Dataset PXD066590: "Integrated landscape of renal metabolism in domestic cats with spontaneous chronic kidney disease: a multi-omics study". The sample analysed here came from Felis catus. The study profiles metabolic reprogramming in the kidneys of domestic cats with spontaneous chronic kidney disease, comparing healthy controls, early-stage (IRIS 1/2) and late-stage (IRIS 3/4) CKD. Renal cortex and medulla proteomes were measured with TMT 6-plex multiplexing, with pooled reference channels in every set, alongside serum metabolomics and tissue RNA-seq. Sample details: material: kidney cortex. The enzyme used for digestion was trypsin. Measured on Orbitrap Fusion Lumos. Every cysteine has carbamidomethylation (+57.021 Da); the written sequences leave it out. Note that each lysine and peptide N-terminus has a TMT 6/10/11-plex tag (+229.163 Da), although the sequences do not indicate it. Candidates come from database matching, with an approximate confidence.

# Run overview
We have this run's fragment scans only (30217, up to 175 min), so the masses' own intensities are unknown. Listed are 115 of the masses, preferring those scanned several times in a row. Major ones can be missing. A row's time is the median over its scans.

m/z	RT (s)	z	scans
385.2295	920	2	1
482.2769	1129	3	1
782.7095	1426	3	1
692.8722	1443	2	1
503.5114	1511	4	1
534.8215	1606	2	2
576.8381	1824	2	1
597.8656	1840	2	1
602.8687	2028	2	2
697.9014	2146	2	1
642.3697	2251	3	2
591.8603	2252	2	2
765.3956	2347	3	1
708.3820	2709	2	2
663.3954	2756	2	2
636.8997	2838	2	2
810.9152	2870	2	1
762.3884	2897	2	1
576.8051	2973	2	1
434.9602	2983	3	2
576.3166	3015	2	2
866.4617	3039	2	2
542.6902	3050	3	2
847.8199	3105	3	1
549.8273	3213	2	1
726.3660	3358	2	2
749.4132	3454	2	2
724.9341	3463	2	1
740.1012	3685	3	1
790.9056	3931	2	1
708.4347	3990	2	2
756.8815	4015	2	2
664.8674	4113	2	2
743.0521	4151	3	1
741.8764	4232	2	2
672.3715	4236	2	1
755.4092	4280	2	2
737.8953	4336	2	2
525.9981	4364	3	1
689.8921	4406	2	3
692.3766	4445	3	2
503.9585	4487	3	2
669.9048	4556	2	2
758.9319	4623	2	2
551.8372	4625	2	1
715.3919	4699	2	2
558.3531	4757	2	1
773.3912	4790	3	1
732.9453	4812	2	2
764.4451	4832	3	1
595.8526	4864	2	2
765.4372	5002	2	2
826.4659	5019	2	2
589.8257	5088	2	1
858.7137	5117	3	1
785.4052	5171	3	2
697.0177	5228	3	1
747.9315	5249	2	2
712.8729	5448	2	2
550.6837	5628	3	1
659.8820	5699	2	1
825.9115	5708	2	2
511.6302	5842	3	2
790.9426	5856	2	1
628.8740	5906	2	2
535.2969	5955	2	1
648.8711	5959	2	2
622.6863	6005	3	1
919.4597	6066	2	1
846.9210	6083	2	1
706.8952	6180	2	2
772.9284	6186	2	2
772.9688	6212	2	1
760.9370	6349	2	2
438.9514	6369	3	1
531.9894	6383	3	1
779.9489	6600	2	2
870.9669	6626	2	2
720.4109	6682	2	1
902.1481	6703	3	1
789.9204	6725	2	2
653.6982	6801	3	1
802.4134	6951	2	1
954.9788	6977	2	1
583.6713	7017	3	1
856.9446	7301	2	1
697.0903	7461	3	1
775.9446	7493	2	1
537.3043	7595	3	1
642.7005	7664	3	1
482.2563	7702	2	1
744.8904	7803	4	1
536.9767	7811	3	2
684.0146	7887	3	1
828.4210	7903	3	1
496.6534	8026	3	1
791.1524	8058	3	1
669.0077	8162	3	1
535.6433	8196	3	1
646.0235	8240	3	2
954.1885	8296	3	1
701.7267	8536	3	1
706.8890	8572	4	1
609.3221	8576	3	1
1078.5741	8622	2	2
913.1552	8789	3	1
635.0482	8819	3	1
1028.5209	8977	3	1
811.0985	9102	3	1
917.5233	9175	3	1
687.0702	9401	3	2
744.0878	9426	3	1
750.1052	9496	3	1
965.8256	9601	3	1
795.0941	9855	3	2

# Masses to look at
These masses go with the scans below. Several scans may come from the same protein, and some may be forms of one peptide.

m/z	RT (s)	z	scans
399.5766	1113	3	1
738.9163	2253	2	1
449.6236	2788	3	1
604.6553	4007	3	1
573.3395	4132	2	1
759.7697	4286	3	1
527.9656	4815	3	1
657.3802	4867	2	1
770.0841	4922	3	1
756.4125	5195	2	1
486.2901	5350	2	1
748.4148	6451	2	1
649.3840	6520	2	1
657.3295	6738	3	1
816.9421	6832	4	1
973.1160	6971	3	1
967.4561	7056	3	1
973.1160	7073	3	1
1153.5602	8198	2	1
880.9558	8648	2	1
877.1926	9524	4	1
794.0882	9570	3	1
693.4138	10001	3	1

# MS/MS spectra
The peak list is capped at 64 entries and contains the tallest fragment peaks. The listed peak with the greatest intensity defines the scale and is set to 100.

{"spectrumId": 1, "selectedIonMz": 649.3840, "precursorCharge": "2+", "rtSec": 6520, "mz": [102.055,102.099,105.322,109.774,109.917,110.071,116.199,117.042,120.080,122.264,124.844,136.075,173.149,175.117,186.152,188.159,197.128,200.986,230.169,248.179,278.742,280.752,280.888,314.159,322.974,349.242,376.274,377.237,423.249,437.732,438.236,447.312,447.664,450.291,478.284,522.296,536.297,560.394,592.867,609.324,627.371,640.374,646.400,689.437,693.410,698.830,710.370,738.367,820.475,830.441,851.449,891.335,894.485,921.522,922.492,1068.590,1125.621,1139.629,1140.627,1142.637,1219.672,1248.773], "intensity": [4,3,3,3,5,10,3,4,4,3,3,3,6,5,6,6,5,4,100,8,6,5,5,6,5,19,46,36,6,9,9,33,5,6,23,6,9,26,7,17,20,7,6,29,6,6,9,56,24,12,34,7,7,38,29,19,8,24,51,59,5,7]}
Best hit: FTMELAK (prob. 99%)
Source protein: Glutamate dehydrogenase 1, mitochondrial (GLUD1, A0ABI7WMV6)
Labelled peaks: immonium E 102.055 | immonium F 120.080 | cleaved tag 230.169 | a1 349.242 | y1 376.274 | b1 377.237 | y2 447.312 | a2 450.291 | b2 478.284 | y3 560.394 | b3 609.324 | prec-18(2+) 640.374 | y4 689.437 | a4 710.370 | b4 738.367 | y5 820.475 | b5 851.449 | y6 921.522 | b6 922.492

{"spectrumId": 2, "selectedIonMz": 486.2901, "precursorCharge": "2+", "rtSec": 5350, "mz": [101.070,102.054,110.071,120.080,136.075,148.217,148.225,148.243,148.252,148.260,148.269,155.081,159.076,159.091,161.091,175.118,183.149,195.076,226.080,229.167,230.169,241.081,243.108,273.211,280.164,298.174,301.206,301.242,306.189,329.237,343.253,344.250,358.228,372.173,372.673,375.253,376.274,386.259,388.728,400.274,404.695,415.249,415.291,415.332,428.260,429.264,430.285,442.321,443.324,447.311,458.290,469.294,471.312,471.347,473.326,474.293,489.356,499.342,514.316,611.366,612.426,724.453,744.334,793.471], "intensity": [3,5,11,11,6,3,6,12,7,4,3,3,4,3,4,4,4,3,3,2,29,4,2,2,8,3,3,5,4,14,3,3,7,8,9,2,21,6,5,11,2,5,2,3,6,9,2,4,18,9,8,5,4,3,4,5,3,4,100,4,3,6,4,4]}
Best hit: VANPLSAA (prob. 99%)
Source protein: Angiotensinogen (AGT, A0ABI7XUA2)
Labelled peaks: y2 161.091 | cleaved tag 230.169 | internal PLS-18 280.164 | internal PLS 298.174 | a1 301.242 | b1 329.237 | b2 400.274 | b3 514.316 | b4 611.366 | b5 724.453 | b6-18 793.471

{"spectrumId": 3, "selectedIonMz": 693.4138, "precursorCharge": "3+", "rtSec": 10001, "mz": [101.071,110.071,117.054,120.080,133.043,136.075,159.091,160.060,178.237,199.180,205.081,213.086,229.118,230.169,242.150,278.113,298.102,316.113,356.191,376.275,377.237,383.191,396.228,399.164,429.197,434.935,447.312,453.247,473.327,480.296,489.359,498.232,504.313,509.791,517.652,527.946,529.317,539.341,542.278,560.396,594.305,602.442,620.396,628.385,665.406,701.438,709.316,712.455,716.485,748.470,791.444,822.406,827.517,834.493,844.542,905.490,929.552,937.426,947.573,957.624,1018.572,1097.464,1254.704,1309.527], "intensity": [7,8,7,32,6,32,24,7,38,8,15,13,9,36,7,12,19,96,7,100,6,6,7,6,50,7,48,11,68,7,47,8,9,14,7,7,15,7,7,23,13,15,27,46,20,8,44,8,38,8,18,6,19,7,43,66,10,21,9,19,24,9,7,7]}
Best hit: DLAVYNLLLDVFPK (prob. 99%)
Source protein: Evolutionarily conserved signaling intermediate in Toll pathway, mitochondrial (ECSIT, A0ABI7ZU16)
Labelled peaks: immonium F 120.080 | immonium Y 136.075 | cleaved tag 230.169 | y1 376.275 | y2 473.327 | b3 529.317 | y3 620.396 | b4 628.385 | b5 791.444 | y5 834.493 | b6 905.490 | y6 947.573 | b7 1018.572

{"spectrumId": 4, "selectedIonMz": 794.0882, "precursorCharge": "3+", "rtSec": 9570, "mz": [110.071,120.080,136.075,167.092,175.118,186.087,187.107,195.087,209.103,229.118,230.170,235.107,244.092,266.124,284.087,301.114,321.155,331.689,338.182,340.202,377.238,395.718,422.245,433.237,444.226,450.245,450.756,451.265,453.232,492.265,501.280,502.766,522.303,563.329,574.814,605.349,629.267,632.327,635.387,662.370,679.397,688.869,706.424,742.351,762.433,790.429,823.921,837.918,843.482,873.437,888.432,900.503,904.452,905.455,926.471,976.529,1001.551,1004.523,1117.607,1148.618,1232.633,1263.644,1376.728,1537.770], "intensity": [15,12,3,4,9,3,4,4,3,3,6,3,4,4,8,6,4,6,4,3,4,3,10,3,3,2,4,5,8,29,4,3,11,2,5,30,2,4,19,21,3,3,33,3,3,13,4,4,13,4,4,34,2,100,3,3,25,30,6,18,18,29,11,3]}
Best hit: FDLGQDVIDFTGHALALYR (prob. 99%)
Source protein: Rab GDP dissociation inhibitor (GDI2, A0ABI7Y7N5)
Labelled peaks: immonium H 110.071 | immonium F 120.080 | immonium Y 136.075 | internal GH-28 167.092 | y1 175.118 | internal GQ 186.087 | internal GH 195.087 | internal HA 209.103 | internal DL 229.118 | cleaved tag 230.170 | internal QD 244.092 | internal GHA 266.124 | internal GQD 301.114 | y2-17 321.155 | y2 338.182 | b1 377.238 | y7(2+) 422.245 | y8(2+) 450.756 | y3 451.265 | b2 492.265 | y9(2+) 501.280 | y4 522.303 | y10(2+) 574.814 | b3 605.349 | y11(2+) 632.327 | y5 635.387 | b4 662.370 | y12(2+) 688.869 | y6 706.424 | a5 762.433 | b5 790.429 | b13(2+) 837.918 | y7 843.482 | b14(2+) 873.437 | b6-17 888.432 | y8 900.503 | b6 905.455 | a7 976.529 | y9 1001.551 | b7 1004.523 | b8 1117.607 | y10 1148.618 | b9 1232.633 | y11 1263.644 | y12 1376.728 | b12 1537.770

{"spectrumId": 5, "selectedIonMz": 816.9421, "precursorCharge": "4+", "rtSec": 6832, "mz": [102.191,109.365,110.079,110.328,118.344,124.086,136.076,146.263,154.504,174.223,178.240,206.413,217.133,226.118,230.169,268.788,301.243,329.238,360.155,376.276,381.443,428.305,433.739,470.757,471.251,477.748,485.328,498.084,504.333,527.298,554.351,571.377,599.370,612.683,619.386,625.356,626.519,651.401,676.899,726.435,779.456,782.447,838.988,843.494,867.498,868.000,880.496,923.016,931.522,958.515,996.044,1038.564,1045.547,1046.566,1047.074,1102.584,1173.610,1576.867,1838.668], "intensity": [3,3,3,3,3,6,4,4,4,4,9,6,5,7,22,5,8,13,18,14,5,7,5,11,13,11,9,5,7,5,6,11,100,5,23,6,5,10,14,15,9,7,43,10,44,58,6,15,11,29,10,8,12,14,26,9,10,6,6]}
Best hit: VVGNPFDSQTEQGPQVDKTQFQK (prob. 99%)
Source protein: Aldehyde dehydrogenase domain-containing protein (ALDH2, A0ABI8ADG5)
Labelled peaks: internal PQ 226.118 | cleaved tag 230.169 | a1 301.243 | b1 329.238 | internal PFD 360.155 | y1 376.276 | b2 428.305 | b3 485.328 | y2 504.333 | a4 571.377 | b4 599.370 | y6(2+) 619.386 | y3 651.401 | y7(2+) 676.899 | y8(2+) 726.435 | y4 779.456 | y10(2+) 838.988 | b6 843.494 | y11(2+) 867.498 | y11(2+) iso1 868.000 | y5 880.496 | y12-17(2+) 923.016 | y12(2+) 931.522 | b7 958.515 | y13(2+) 996.044 | b8 1045.547 | y14(2+) 1046.566 | y14(2+) iso1 1047.074 | b9 1173.610

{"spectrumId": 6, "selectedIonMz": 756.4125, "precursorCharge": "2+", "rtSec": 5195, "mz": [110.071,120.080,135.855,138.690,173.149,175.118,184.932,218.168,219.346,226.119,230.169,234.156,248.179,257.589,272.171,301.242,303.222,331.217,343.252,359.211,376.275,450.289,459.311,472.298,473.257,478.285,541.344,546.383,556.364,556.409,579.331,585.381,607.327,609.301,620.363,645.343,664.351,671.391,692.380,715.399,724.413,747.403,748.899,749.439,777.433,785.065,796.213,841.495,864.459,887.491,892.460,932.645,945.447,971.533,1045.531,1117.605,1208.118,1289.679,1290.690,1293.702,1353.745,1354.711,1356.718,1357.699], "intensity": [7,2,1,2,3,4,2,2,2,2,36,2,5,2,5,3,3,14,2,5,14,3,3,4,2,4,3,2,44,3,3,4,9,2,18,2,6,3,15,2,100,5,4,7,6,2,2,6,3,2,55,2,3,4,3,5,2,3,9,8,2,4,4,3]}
Best hit: TFEGIDPM[Oxidation]K (prob. 99%)
Source protein: Rab GDP dissociation inhibitor (GDI2, A0ABI7Y7N5)
Labelled peaks: immonium F 120.080 | cleaved tag 230.169 | a1 303.222 | b1 331.217 | y1 376.275 | a2 450.289 | y2-64 459.311 | b2 478.285 | y3-64 556.364 | a3 579.331 | b3 607.327 | y3 620.363 | b4 664.351 | y4-64 671.391 | prec-64(2+) 724.413 | prec-18(2+) 747.403 | a5 749.439 | b5 777.433 | y6-64 841.495 | a6 864.459 | y6-18 887.491 | b6 892.460 | y8-64 1117.605

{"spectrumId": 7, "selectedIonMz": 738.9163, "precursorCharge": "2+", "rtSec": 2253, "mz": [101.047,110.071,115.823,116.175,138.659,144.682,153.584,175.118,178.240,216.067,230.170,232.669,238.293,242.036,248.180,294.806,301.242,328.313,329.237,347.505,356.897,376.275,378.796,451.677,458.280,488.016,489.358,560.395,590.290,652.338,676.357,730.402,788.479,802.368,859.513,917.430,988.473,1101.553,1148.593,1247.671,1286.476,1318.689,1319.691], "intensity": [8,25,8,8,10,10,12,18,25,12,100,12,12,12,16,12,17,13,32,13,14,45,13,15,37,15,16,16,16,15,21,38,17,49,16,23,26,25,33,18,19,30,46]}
Best hit: VECANNALK (prob. 99%)
Source protein: PX domain-containing protein (SNX7, A0ABI7YH78)
Labelled peaks: cleaved tag 230.170 | a1 301.242 | b1 329.237 | y1 376.275 | b2 458.280 | y2 489.358 | y3 560.395 | prec-17(2+) 730.402 | y5 788.479 | y6 859.513 | b6 917.430 | b7 988.473 | b8 1101.553 | y8 1148.593

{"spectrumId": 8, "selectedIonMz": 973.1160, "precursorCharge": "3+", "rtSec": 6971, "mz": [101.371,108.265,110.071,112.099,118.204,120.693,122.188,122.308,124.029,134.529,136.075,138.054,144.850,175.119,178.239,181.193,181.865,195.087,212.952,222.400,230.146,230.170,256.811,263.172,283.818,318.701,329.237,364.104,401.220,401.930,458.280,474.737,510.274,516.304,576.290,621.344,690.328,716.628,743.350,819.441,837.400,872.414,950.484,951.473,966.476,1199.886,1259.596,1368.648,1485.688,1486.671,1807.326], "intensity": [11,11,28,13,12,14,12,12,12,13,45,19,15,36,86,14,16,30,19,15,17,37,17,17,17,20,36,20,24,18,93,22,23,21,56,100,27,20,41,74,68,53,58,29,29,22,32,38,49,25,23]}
Best hit: VEYPTM[Oxidation]YSTDPEN[Deamidated]GHLFNCIQR (prob. 40%)
Source protein: Microsomal glutathione S-transferase 3 (MGST3, A0ABI7W1S3), if the peptide is right
Labelled peaks: immonium H 110.071 | immonium Y 136.075 | y1 175.119 | internal GH 195.087 | cleaved tag 230.170 | b1 329.237 | b2 458.280 | y4 576.290 | b3 621.344 | y5 690.328 | y12(2+) 743.350 | b5 819.441 | y6 837.400 | y7 950.484 | b6 966.476 | y10 1259.596 | b10-64 1368.648 | y12 1485.688

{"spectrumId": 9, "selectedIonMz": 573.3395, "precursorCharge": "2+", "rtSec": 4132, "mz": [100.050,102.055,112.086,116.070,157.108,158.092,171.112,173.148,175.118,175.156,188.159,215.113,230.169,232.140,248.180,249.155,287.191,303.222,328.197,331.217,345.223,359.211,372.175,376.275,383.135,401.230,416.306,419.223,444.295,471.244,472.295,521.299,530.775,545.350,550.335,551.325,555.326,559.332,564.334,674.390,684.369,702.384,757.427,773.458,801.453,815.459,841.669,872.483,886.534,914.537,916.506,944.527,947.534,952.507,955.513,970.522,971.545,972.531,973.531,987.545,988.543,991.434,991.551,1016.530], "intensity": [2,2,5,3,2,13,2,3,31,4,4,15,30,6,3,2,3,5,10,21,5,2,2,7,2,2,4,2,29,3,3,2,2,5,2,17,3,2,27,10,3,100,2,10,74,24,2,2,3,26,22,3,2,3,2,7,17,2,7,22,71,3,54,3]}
Best hit: TIEEVIGR (prob. 99%)
Source protein: Aldehyde dehydrogenase domain-containing protein (ALDH2, A0ABI8ADG5)
Labelled peaks: immonium E 102.055 | immonium R-17 112.086 | y1-18 157.108 | y1-17 158.092 | internal IG 171.112 | y1 175.118 | y2-17 215.113 | cleaved tag 230.169 | y2 232.140 | a1 303.222 | y3-17 328.197 | b1 331.217 | y3 345.223 | internal IEE 372.175 | a2 416.306 | internal IEEV 471.244 | a3 545.350 | prec-18(2+) 564.334 | a4 674.390 | b4-18 684.369 | b4 702.384 | a5 773.458 | b5 801.453 | y7 815.459 | b6 914.537

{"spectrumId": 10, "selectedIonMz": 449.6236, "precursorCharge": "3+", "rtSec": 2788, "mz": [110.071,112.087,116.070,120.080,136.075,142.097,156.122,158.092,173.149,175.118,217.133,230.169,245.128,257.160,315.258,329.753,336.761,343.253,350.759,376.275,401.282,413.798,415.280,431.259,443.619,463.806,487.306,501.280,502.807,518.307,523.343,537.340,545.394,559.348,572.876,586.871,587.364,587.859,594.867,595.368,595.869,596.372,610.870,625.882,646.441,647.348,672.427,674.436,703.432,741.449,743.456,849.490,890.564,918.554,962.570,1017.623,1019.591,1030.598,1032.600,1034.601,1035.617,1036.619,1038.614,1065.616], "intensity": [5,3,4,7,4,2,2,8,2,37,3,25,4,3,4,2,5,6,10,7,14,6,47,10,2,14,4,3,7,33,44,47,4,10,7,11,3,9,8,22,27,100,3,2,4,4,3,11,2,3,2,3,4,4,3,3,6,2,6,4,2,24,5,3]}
Best hit: LKEPFVR (prob. 99%)
Source protein: Angiotensinogen (AGT, A0ABI7XUA2)
Labelled peaks: immonium R-17 112.087 | immonium F 120.080 | y1-17 158.092 | y1 175.118 | cleaved tag 230.169 | y2-17 257.160 | a1 315.258 | b1 343.253 | b2(2+) 350.759 | b3(2+) 415.280 | prec-18(3+) 443.619 | b4(2+) 463.806 | y4-17 501.280 | y6(2+) 502.807 | y4 518.307 | b5(2+) 537.340 | b6(2+) 586.871 | y5 647.348

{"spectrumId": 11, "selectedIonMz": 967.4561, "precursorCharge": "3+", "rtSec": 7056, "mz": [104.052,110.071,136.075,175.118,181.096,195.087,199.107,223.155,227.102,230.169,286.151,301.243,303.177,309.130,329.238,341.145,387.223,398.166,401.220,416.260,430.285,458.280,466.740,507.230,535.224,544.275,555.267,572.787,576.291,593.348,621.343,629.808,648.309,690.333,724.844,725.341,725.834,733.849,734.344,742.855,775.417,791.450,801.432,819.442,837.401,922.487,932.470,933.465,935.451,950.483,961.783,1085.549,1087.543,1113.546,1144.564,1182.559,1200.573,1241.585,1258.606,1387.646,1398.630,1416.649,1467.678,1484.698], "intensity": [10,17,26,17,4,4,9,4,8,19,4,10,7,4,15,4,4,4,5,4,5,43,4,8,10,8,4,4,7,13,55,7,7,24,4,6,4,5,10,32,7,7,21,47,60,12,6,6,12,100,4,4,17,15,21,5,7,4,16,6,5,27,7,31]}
Best hit: VEYPTMYSTDPENGHLFNCIQR (prob. 99%)
Source protein: Microsomal glutathione S-transferase 3 (MGST3, A0ABI7W1S3)
Labelled peaks: immonium M 104.052 | immonium H 110.071 | immonium Y 136.075 | y1 175.118 | internal PT-18 181.096 | internal GH 195.087 | internal PT 199.107 | internal PE 227.102 | cleaved tag 230.169 | y2-17 286.151 | a1 301.243 | y2 303.177 | internal NGH 309.130 | b1 329.238 | internal PEN 341.145 | internal PENG 398.166 | y3 416.260 | a2 430.285 | b2 458.280 | internal PENGH 535.224 | y8(2+) 544.275 | y9(2+) 572.787 | y4 576.291 | a3 593.348 | b3 621.343 | y10(2+) 629.808 | internal PENGHL 648.309 | y5 690.333 | y12-18(2+) 733.849 | y12-17(2+) 734.344 | y12(2+) 742.855 | a5 791.450 | b5-18 801.432 | b5 819.442 | y6 837.401 | a6 922.487 | b6-18 932.470 | y7-17 933.465 | b6 950.483 | prec-17(3+) 961.783 | a7 1085.549 | y8 1087.543 | b7 1113.546 | y9 1144.564 | b8-18 1182.559 | b8 1200.573 | y10-17 1241.585 | y10 1258.606 | y11 1387.646 | b10-18 1398.630 | b10 1416.649 | y12-17 1467.678 | y12 1484.698

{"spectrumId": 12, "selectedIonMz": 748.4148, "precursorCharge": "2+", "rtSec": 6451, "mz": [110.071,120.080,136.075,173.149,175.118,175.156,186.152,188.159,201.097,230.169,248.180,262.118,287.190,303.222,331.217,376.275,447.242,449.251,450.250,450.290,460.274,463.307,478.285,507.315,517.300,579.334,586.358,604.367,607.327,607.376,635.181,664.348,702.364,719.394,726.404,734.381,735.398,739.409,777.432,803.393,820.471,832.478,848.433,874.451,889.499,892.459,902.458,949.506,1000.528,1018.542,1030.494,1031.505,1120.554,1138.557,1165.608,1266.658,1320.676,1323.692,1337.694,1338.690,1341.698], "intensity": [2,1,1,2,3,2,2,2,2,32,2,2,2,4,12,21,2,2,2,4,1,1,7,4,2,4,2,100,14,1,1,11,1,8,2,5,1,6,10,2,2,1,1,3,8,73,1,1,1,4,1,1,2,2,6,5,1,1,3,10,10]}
Compared with scan 6, the neutral mass is about 16.00 Da lighter. The peaks in common include scan 6's b1, b2, b3, b4, b5, b6 and y1. Moved by the same mass: scan 6's y3 to 604.367.
Best hit: TFEGIDPMK (prob. 99%)
Source protein: Rab GDP dissociation inhibitor (GDI2, A0ABI7Y7N5)
Labelled peaks: immonium F 120.080 | cleaved tag 230.169 | a1 303.222 | b1 331.217 | y1 376.275 | a2 450.290 | b2-18 460.274 | b2 478.285 | y2 507.315 | a3 579.334 | y3-18 586.358 | y3 604.367 | b3 607.327 | b4 664.348 | y4-17 702.364 | y4 719.394 | prec-18(2+) 739.409 | b5 777.432 | y5 832.478 | b6-18 874.451 | y6 889.499 | b6 892.459 | y7-18 1000.528 | y7 1018.542 | b8 1120.554 | y8 1165.608

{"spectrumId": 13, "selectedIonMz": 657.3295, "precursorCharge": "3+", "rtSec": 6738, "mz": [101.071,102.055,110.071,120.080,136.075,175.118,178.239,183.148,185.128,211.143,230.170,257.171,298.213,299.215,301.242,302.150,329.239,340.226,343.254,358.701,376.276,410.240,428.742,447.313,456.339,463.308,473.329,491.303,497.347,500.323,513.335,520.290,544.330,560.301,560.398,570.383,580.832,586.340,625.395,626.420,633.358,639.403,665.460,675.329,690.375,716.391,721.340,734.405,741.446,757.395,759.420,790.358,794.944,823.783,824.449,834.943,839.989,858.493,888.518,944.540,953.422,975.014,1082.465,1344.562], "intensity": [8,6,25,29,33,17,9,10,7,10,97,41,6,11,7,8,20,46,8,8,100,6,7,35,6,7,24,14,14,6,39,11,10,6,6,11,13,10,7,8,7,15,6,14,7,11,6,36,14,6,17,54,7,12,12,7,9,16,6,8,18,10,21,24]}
Best hit: SGWDDYEFDIHK (prob. 99%)
Source protein: Evolutionarily conserved signaling intermediate in Toll pathway, mitochondrial (ECSIT, A0ABI7ZU16)
Labelled peaks: immonium E 102.055 | immonium H 110.071 | immonium F 120.080 | immonium Y 136.075 | cleaved tag 230.170 | y2(2+) 257.171 | y1 376.276 | y2 513.335 | b3 560.301 | y3 626.420 | b4 675.329 | y4 741.446 | b5 790.358 | y5 888.518 | b6 953.422 | b7 1082.465 | b9 1344.562

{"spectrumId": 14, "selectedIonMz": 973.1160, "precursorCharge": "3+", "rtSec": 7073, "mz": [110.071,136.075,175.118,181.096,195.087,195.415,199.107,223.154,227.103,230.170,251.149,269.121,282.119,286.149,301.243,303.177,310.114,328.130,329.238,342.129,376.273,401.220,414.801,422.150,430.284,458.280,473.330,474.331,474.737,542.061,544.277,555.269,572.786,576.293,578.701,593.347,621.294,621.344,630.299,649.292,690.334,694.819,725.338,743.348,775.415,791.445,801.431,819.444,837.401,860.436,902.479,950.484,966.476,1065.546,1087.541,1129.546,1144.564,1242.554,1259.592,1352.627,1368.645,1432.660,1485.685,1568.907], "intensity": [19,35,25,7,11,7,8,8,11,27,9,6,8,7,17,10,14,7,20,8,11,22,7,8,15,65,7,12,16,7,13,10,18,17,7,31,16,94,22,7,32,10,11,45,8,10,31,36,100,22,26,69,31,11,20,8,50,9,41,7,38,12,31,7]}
Relative to scan 11, the neutral mass is about 16.98 Da heavier. Recurring here: scan 11's y2, y4, y5, y6, y8, y8(2+), y9 and y9(2+).
Best hit: VEYPTM[Oxidation]YSTDPEN[Deamidated]GHLFNCIQR (prob. 99%)
Source protein: Microsomal glutathione S-transferase 3 (MGST3, A0ABI7W1S3)
Labelled peaks: immonium H 110.071 | immonium Y 136.075 | y1 175.118 | internal PT-18 181.096 | internal GH 195.087 | internal PT 199.107 | internal HL-28 223.154 | internal PE 227.103 | cleaved tag 230.170 | internal HL 251.149 | y2-17 286.149 | a1 301.243 | y2 303.177 | internal N[Deamidated]GH 310.114 | b1 329.238 | internal DPE 342.129 | internal FNC 422.150 | a2 430.284 | b2 458.280 | y8(2+) 544.277 | y9(2+) 572.786 | y4 576.293 | a3 593.347 | b3 621.344 | y10(2+) 630.299 | internal PEN[Deamidated]GHL 649.292 | y5 690.334 | y11(2+) 694.819 | y12(2+) 743.348 | a5 791.445 | b5-18 801.431 | b5 819.444 | y6 837.401 | b6-64 902.479 | y7 950.484 | b6 966.476 | b7-64 1065.546 | y8 1087.541 | b7 1129.546 | y9 1144.564 | y10-17 1242.554 | y10 1259.592 | b10-64 1368.645 | b10 1432.660 | y12 1485.685

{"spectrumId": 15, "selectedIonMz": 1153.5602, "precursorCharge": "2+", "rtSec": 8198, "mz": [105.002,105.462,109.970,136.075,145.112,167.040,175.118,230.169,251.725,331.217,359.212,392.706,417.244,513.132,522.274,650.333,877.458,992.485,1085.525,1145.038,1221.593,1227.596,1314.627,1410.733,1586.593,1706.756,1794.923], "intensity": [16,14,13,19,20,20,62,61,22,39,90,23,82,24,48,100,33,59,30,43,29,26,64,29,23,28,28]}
Best hit: EYQLNDSAAYYLNDLER (prob. 99%)
Source protein: Guanine nucleotide-binding protein G(i) subunit alpha-2 (GNAI2, A0ABI8ARD0)
Labelled peaks: immonium Y 136.075 | y1 175.118 | cleaved tag 230.169 | a1 331.217 | b1 359.212 | y3 417.244 | b2 522.274 | b3 650.333 | b5 877.458 | b6 992.485 | y8 1085.525 | prec-17(2+) 1145.038 | b9 1221.593 | y10 1227.596 | y11 1314.627

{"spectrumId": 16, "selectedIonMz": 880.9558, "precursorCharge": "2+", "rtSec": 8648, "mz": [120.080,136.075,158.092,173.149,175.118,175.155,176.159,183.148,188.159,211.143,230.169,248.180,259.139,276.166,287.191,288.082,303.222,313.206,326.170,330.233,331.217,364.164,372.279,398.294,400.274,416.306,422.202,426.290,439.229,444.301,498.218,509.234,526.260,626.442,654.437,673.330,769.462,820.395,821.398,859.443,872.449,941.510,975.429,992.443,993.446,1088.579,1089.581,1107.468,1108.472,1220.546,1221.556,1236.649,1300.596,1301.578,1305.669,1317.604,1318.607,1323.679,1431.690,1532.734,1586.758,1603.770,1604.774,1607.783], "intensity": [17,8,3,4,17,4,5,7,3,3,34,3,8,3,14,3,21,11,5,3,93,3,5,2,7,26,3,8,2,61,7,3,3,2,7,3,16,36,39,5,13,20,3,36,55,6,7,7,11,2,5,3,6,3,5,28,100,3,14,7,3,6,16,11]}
Best hit: TIPIDGDFFSYTR (prob. 99%)
Source protein: Aldehyde dehydrogenase domain-containing protein (ALDH2, A0ABI8ADG5)
Labelled peaks: immonium F 120.080 | immonium Y 136.075 | y1-17 158.092 | y1 175.118 | internal IP-28 183.148 | internal IP 211.143 | cleaved tag 230.169 | y2-17 259.139 | y2 276.166 | internal DGD 288.082 | a1 303.222 | internal PID 326.170 | b1 331.217 | a2 416.306 | y3-17 422.202 | b2-18 426.290 | y3 439.229 | b2 444.301 | internal PIDGD 498.218 | y4-17 509.234 | y4 526.260 | a4 626.442 | b4 654.437 | y5 673.330 | b5 769.462 | y6 820.395 | b7 941.510 | y8 992.443 | b8 1088.579 | b8 iso1 1089.581 | y9 1107.468 | y10 1220.546 | y11 1317.604

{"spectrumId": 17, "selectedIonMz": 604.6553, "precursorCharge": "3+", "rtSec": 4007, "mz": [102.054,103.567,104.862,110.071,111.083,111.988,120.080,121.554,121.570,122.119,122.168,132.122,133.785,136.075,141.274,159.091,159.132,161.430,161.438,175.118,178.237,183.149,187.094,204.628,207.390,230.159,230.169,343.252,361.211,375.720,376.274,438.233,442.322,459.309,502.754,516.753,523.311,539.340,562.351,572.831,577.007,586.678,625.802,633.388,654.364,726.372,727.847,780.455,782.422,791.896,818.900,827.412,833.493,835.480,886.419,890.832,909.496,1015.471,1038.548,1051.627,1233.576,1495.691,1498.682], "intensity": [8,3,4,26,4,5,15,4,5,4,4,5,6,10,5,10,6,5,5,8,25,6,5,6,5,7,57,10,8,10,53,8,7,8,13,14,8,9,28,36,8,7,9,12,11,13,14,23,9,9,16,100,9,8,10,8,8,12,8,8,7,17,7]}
Best hit: MQEREEFAWK (prob. 99%)
Source protein: LDL receptor related protein associated protein 1 (LRPAP1, A0ABI7ZB08)
Labelled peaks: immonium E 102.054 | immonium F 120.080 | immonium W 159.091 | cleaved tag 230.169 | b1 361.211 | y1 376.274 | b6(2+) 516.753 | y2 562.351 | b8(2+) 625.802 | y3 633.388 | y9(2+) 726.372 | y4 780.455 | b5-17 886.419 | y5 909.496 | b6-17 1015.471 | y6 1038.548 | b8-17 1233.576

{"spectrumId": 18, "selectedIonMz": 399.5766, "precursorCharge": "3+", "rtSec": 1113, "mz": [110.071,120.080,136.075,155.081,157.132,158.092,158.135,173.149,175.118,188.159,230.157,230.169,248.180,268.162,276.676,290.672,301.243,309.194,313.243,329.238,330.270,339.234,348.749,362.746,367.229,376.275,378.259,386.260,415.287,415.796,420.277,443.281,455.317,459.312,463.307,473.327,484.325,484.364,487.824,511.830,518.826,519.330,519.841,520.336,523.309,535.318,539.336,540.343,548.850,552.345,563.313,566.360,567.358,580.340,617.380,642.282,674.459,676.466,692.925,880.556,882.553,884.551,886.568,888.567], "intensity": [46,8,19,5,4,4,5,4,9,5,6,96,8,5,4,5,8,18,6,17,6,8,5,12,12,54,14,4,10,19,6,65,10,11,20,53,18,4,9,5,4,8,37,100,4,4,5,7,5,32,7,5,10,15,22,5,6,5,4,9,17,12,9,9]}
Best hit: VNHPGSK (prob. 99%)
Source protein: EF-hand domain-containing protein (NUCB2, A0ABI7XS89)
Labelled peaks: immonium H 110.071 | internal PG 155.081 | cleaved tag 230.169 | b3(2+) 290.672 | a1 301.243 | y4(2+) 309.194 | b1 329.238 | y1 376.275 | a2 415.287 | b2 443.281 | y2 463.307 | a3 552.345 | b3-17 563.313 | b3 580.340 | y4 617.380

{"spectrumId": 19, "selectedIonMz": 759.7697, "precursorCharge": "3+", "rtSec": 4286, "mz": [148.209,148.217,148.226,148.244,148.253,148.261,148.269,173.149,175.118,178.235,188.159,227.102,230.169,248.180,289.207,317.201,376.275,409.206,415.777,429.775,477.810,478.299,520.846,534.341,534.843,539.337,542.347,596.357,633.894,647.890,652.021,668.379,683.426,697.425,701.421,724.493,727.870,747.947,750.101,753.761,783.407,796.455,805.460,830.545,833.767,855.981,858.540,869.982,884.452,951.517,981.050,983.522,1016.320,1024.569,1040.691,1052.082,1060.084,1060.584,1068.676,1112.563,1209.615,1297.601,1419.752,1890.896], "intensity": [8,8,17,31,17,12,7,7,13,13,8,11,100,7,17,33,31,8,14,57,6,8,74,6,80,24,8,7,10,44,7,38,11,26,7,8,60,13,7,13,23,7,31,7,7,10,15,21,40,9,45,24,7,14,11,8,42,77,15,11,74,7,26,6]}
Best hit: SPSKPLPEVTDEYK (prob. 99%)
Source protein: Small RNA binding exonuclease protection factor La (SSB, A0ABI7ZJN1)
Labelled peaks: internal PE 227.102 | cleaved tag 230.169 | a1 289.207 | b1 317.201 | y1 376.275 | b4(2+) 429.775 | b5(2+) 478.299 | b6(2+) 534.843 | y2 539.337 | internal PSK 542.347 | b8(2+) 647.890 | y3 668.379 | b9(2+) 697.425 | b10(2+) 747.947 | prec-18(3+) 753.761 | y4 783.407 | b11-18(2+) 796.455 | b11(2+) 805.460 | a4 830.545 | b4 858.540 | b12(2+) 869.982 | y5 884.452 | b13(2+) 951.517 | y13(2+) 981.050 | y6 983.522 | b6 1068.676 | y7 1112.563 | y8 1209.615 | y10 1419.752

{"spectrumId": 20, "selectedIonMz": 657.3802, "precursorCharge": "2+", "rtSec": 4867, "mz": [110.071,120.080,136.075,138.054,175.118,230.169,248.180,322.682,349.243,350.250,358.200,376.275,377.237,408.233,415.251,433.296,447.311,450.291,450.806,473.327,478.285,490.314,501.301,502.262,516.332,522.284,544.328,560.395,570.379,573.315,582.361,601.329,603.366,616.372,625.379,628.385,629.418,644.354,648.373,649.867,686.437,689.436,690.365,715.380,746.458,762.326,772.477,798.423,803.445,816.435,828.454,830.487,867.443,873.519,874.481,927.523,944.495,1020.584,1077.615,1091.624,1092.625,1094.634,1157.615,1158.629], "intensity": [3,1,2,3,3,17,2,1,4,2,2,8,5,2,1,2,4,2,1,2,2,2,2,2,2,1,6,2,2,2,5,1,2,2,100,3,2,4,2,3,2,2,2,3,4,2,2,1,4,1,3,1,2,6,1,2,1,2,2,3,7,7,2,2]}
Against scan 1, the neutral mass is about 15.99 Da heavier. The peaks in common include scan 1's b1, b2, y1, y2, y3 and y4. Moved by the same mass: scan 1's b5 to 867.443.
Best hit: FTM[Oxidation]ELAK (prob. 90%)
Source protein: Glutamate dehydrogenase 1, mitochondrial (GLUD1, A0ABI7WMV6)
Labelled peaks: immonium F 120.080 | cleaved tag 230.169 | a1 349.243 | y1 376.275 | b1 377.237 | y2 447.311 | a2 450.291 | b2 478.285 | y3 560.395 | prec-64(2+) 625.379 | prec-18(2+) 648.373 | y4 689.436 | b4-64 690.365 | y5-64 772.477 | b5-64 803.445 | b5 867.443 | y6-64 873.519 | b6-64 874.481

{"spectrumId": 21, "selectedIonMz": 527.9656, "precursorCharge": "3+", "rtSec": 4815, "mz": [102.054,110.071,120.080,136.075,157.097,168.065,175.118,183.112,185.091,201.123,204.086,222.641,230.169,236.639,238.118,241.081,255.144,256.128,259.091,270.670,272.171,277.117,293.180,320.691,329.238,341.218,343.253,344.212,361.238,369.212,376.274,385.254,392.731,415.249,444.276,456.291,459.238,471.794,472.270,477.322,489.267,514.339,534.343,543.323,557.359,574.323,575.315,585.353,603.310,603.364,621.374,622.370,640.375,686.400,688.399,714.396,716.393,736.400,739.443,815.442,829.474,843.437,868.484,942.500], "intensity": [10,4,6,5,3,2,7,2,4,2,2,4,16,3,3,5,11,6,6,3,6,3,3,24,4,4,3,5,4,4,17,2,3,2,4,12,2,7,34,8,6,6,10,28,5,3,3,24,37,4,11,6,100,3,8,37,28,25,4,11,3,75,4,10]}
Best hit: NQLEEVPSALPR (prob. 99%)
Source protein: LRRNT domain-containing protein (PRELP, A0ABI7XYS0)
Labelled peaks: immonium E 102.054 | internal PS-28 157.097 | y1 175.118 | internal PS 185.091 | cleaved tag 230.169 | internal PSA-18 238.118 | internal EE-18 241.081 | y2-17 255.144 | internal PSA 256.128 | internal EE 259.091 | y2 272.171 | y6(2+) 320.691 | b1 344.212 | internal PSAL 369.212 | y3 385.254 | a2 444.276 | y4 456.291 | b2 472.270 | y5 543.323 | a3 557.359 | b3 585.353 | y6-18 622.370 | y6 640.375 | a4 686.400 | b4 714.396 | y7 739.443 | a5 815.442 | b5 843.437 | y8 868.484 | b6 942.500

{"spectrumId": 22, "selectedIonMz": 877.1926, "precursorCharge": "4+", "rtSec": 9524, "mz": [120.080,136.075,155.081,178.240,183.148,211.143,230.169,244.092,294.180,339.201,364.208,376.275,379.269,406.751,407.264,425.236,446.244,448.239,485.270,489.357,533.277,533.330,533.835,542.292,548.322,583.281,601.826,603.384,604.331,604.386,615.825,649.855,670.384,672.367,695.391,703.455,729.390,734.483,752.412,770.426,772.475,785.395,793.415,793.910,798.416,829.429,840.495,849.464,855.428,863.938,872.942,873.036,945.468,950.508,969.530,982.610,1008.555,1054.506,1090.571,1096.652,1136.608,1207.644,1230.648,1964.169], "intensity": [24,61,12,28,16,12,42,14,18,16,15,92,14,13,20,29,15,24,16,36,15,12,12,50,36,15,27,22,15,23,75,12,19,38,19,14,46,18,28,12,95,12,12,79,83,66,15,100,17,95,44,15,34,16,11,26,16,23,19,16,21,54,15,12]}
Best hit: GVFHGIENFINEASYMSILGM[Oxidation]TPGFGDK (prob. 60%); GVFHGIENFINEASYM[Oxidation]SILGMTPGFGDK (prob. 40%)
These differ only in where the modification sits.
Source protein: Glutamate dehydrogenase 1, mitochondrial (GLUD1, A0ABI7WMV6)
Labelled peaks for the leading candidate: immonium F 120.080 | immonium Y 136.075 | internal PG 155.081 | cleaved tag 230.169 | internal EN 244.092 | b5(2+) 364.208 | y1 376.275 | y6(2+) 425.236 | b7(2+) 485.270 | b3 533.330 | b8(2+) 542.292 | y3 548.322 | b9(2+) 615.825 | b4 670.384 | b10(2+) 672.367 | y4 695.391 | b11(2+) 729.390 | y5 752.412 | b12-17(2+) 785.395 | b12(2+) 793.910 | b13(2+) 829.429 | b6 840.495 | y6 849.464 | b14-18(2+) 863.938 | b14(2+) 872.942 | b15-18(2+) 945.468 | y7 950.508 | b7 969.530 | b17-18(2+) 1054.506 | y9-64 1090.571 | b9 1230.648

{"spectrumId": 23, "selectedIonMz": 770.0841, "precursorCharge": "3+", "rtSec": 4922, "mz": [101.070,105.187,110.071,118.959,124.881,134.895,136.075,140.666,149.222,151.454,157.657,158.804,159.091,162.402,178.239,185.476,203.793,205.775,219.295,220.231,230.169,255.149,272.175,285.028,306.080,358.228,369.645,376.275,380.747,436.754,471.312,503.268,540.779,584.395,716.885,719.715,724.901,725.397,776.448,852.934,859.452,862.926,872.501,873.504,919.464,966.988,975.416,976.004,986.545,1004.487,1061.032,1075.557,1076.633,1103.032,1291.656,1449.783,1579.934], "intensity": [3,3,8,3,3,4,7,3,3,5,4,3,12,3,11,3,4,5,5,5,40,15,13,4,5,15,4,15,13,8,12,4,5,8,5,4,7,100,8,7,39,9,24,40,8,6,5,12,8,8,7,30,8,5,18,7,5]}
Best hit: QLICDPSYVQDRVEK (prob. 99%)
Source protein: Rab GDP dissociation inhibitor (GDI2, A0ABI7Y7N5)
Labelled peaks: immonium Q 101.070 | immonium Y 136.075 | cleaved tag 230.169 | b1 358.228 | y1 376.275 | y4(2+) 380.747 | b2 471.312 | b3 584.395 | y10-17(2+) 716.885 | y10(2+) 725.397 | b12(2+) 852.934 | b5 859.452 | y12(2+) 862.926 | y13(2+) 919.464 | b14(2+) 966.988 | y14(2+) 976.004 | y6-17 986.545 | y10 1449.783

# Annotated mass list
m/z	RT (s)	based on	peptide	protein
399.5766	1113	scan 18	VNHPGSK	NUCB2
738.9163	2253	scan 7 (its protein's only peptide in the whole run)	VECANNALK	SNX7 (rests on one peptide)
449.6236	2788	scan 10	LKEPFVR	AGT
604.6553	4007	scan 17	MQEREEFAWK	LRPAP1
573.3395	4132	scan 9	TIEEVIGR	ALDH2
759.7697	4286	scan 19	SPSKPLPEVTDEYK	SSB
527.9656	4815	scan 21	NQLEEVPSALPR	PRELP
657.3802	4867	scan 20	FTM[Oxidation]ELAK	GLUD1
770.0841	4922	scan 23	QLICDPSYVQDRVEK	GDI2
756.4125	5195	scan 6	TFEGIDPM[Oxidation]K	GDI2
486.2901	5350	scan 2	VANPLSAA	AGT
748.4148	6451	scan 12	TFEGIDPMK	GDI2
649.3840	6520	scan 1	FTMELAK	GLUD1
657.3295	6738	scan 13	SGWDDYEFDIHK	ECSIT
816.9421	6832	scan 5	VVGNPFDSQTEQGPQVDKTQFQK	ALDH2
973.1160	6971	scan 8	VEYPTM[Oxidation]YSTDPEN[Deamidated]GHLFNCIQR (only a guess)	MGST3, if the peptide is right
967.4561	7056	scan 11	VEYPTMYSTDPENGHLFNCIQR	MGST3
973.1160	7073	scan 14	VEYPTM[Oxidation]YSTDPEN[Deamidated]GHLFNCIQR	MGST3
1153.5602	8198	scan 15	EYQLNDSAAYYLNDLER	GNAI2
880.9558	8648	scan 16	TIPIDGDFFSYTR	ALDH2
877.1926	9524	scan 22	GVFHGIENFINEASYMSILGM[Oxidation]TPGFGDK (site uncertain)	GLUD1
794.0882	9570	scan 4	FDLGQDVIDFTGHALALYR	GDI2
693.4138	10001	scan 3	DLAVYNLLLDVFPK	ECSIT

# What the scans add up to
- Scans 1, 20 and 22: 2 peptides of Glutamate dehydrogenase 1, mitochondrial (GLUD1, A0ABI7WMV6). These scans cover residues 212-218 and 282-309 of its 565 residues.
- Scans 2 and 10: 2 peptides of Angiotensinogen (AGT, A0ABI7XUA2). These scans cover residues 210-216 and 471-478 of its 478 residues.
- Scans 3 and 13: 2 peptides of Evolutionarily conserved signaling intermediate in Toll pathway, mitochondrial (ECSIT, A0ABI7ZU16). These scans cover residues 125-138 and 339-350 of its 433 residues.
- Scans 4, 6, 12 and 23: 3 peptides of Rab GDP dissociation inhibitor (GDI2, A0ABI7Y7N5). These scans cover residues 157-165, 175-193 and 279-293 of its 445 residues.
- Scans 5, 9 and 16: 3 peptides of Aldehyde dehydrogenase domain-containing protein (ALDH2, A0ABI8ADG5). These scans cover residues 160-172, 347-369 and 429-436 of its 596 residues.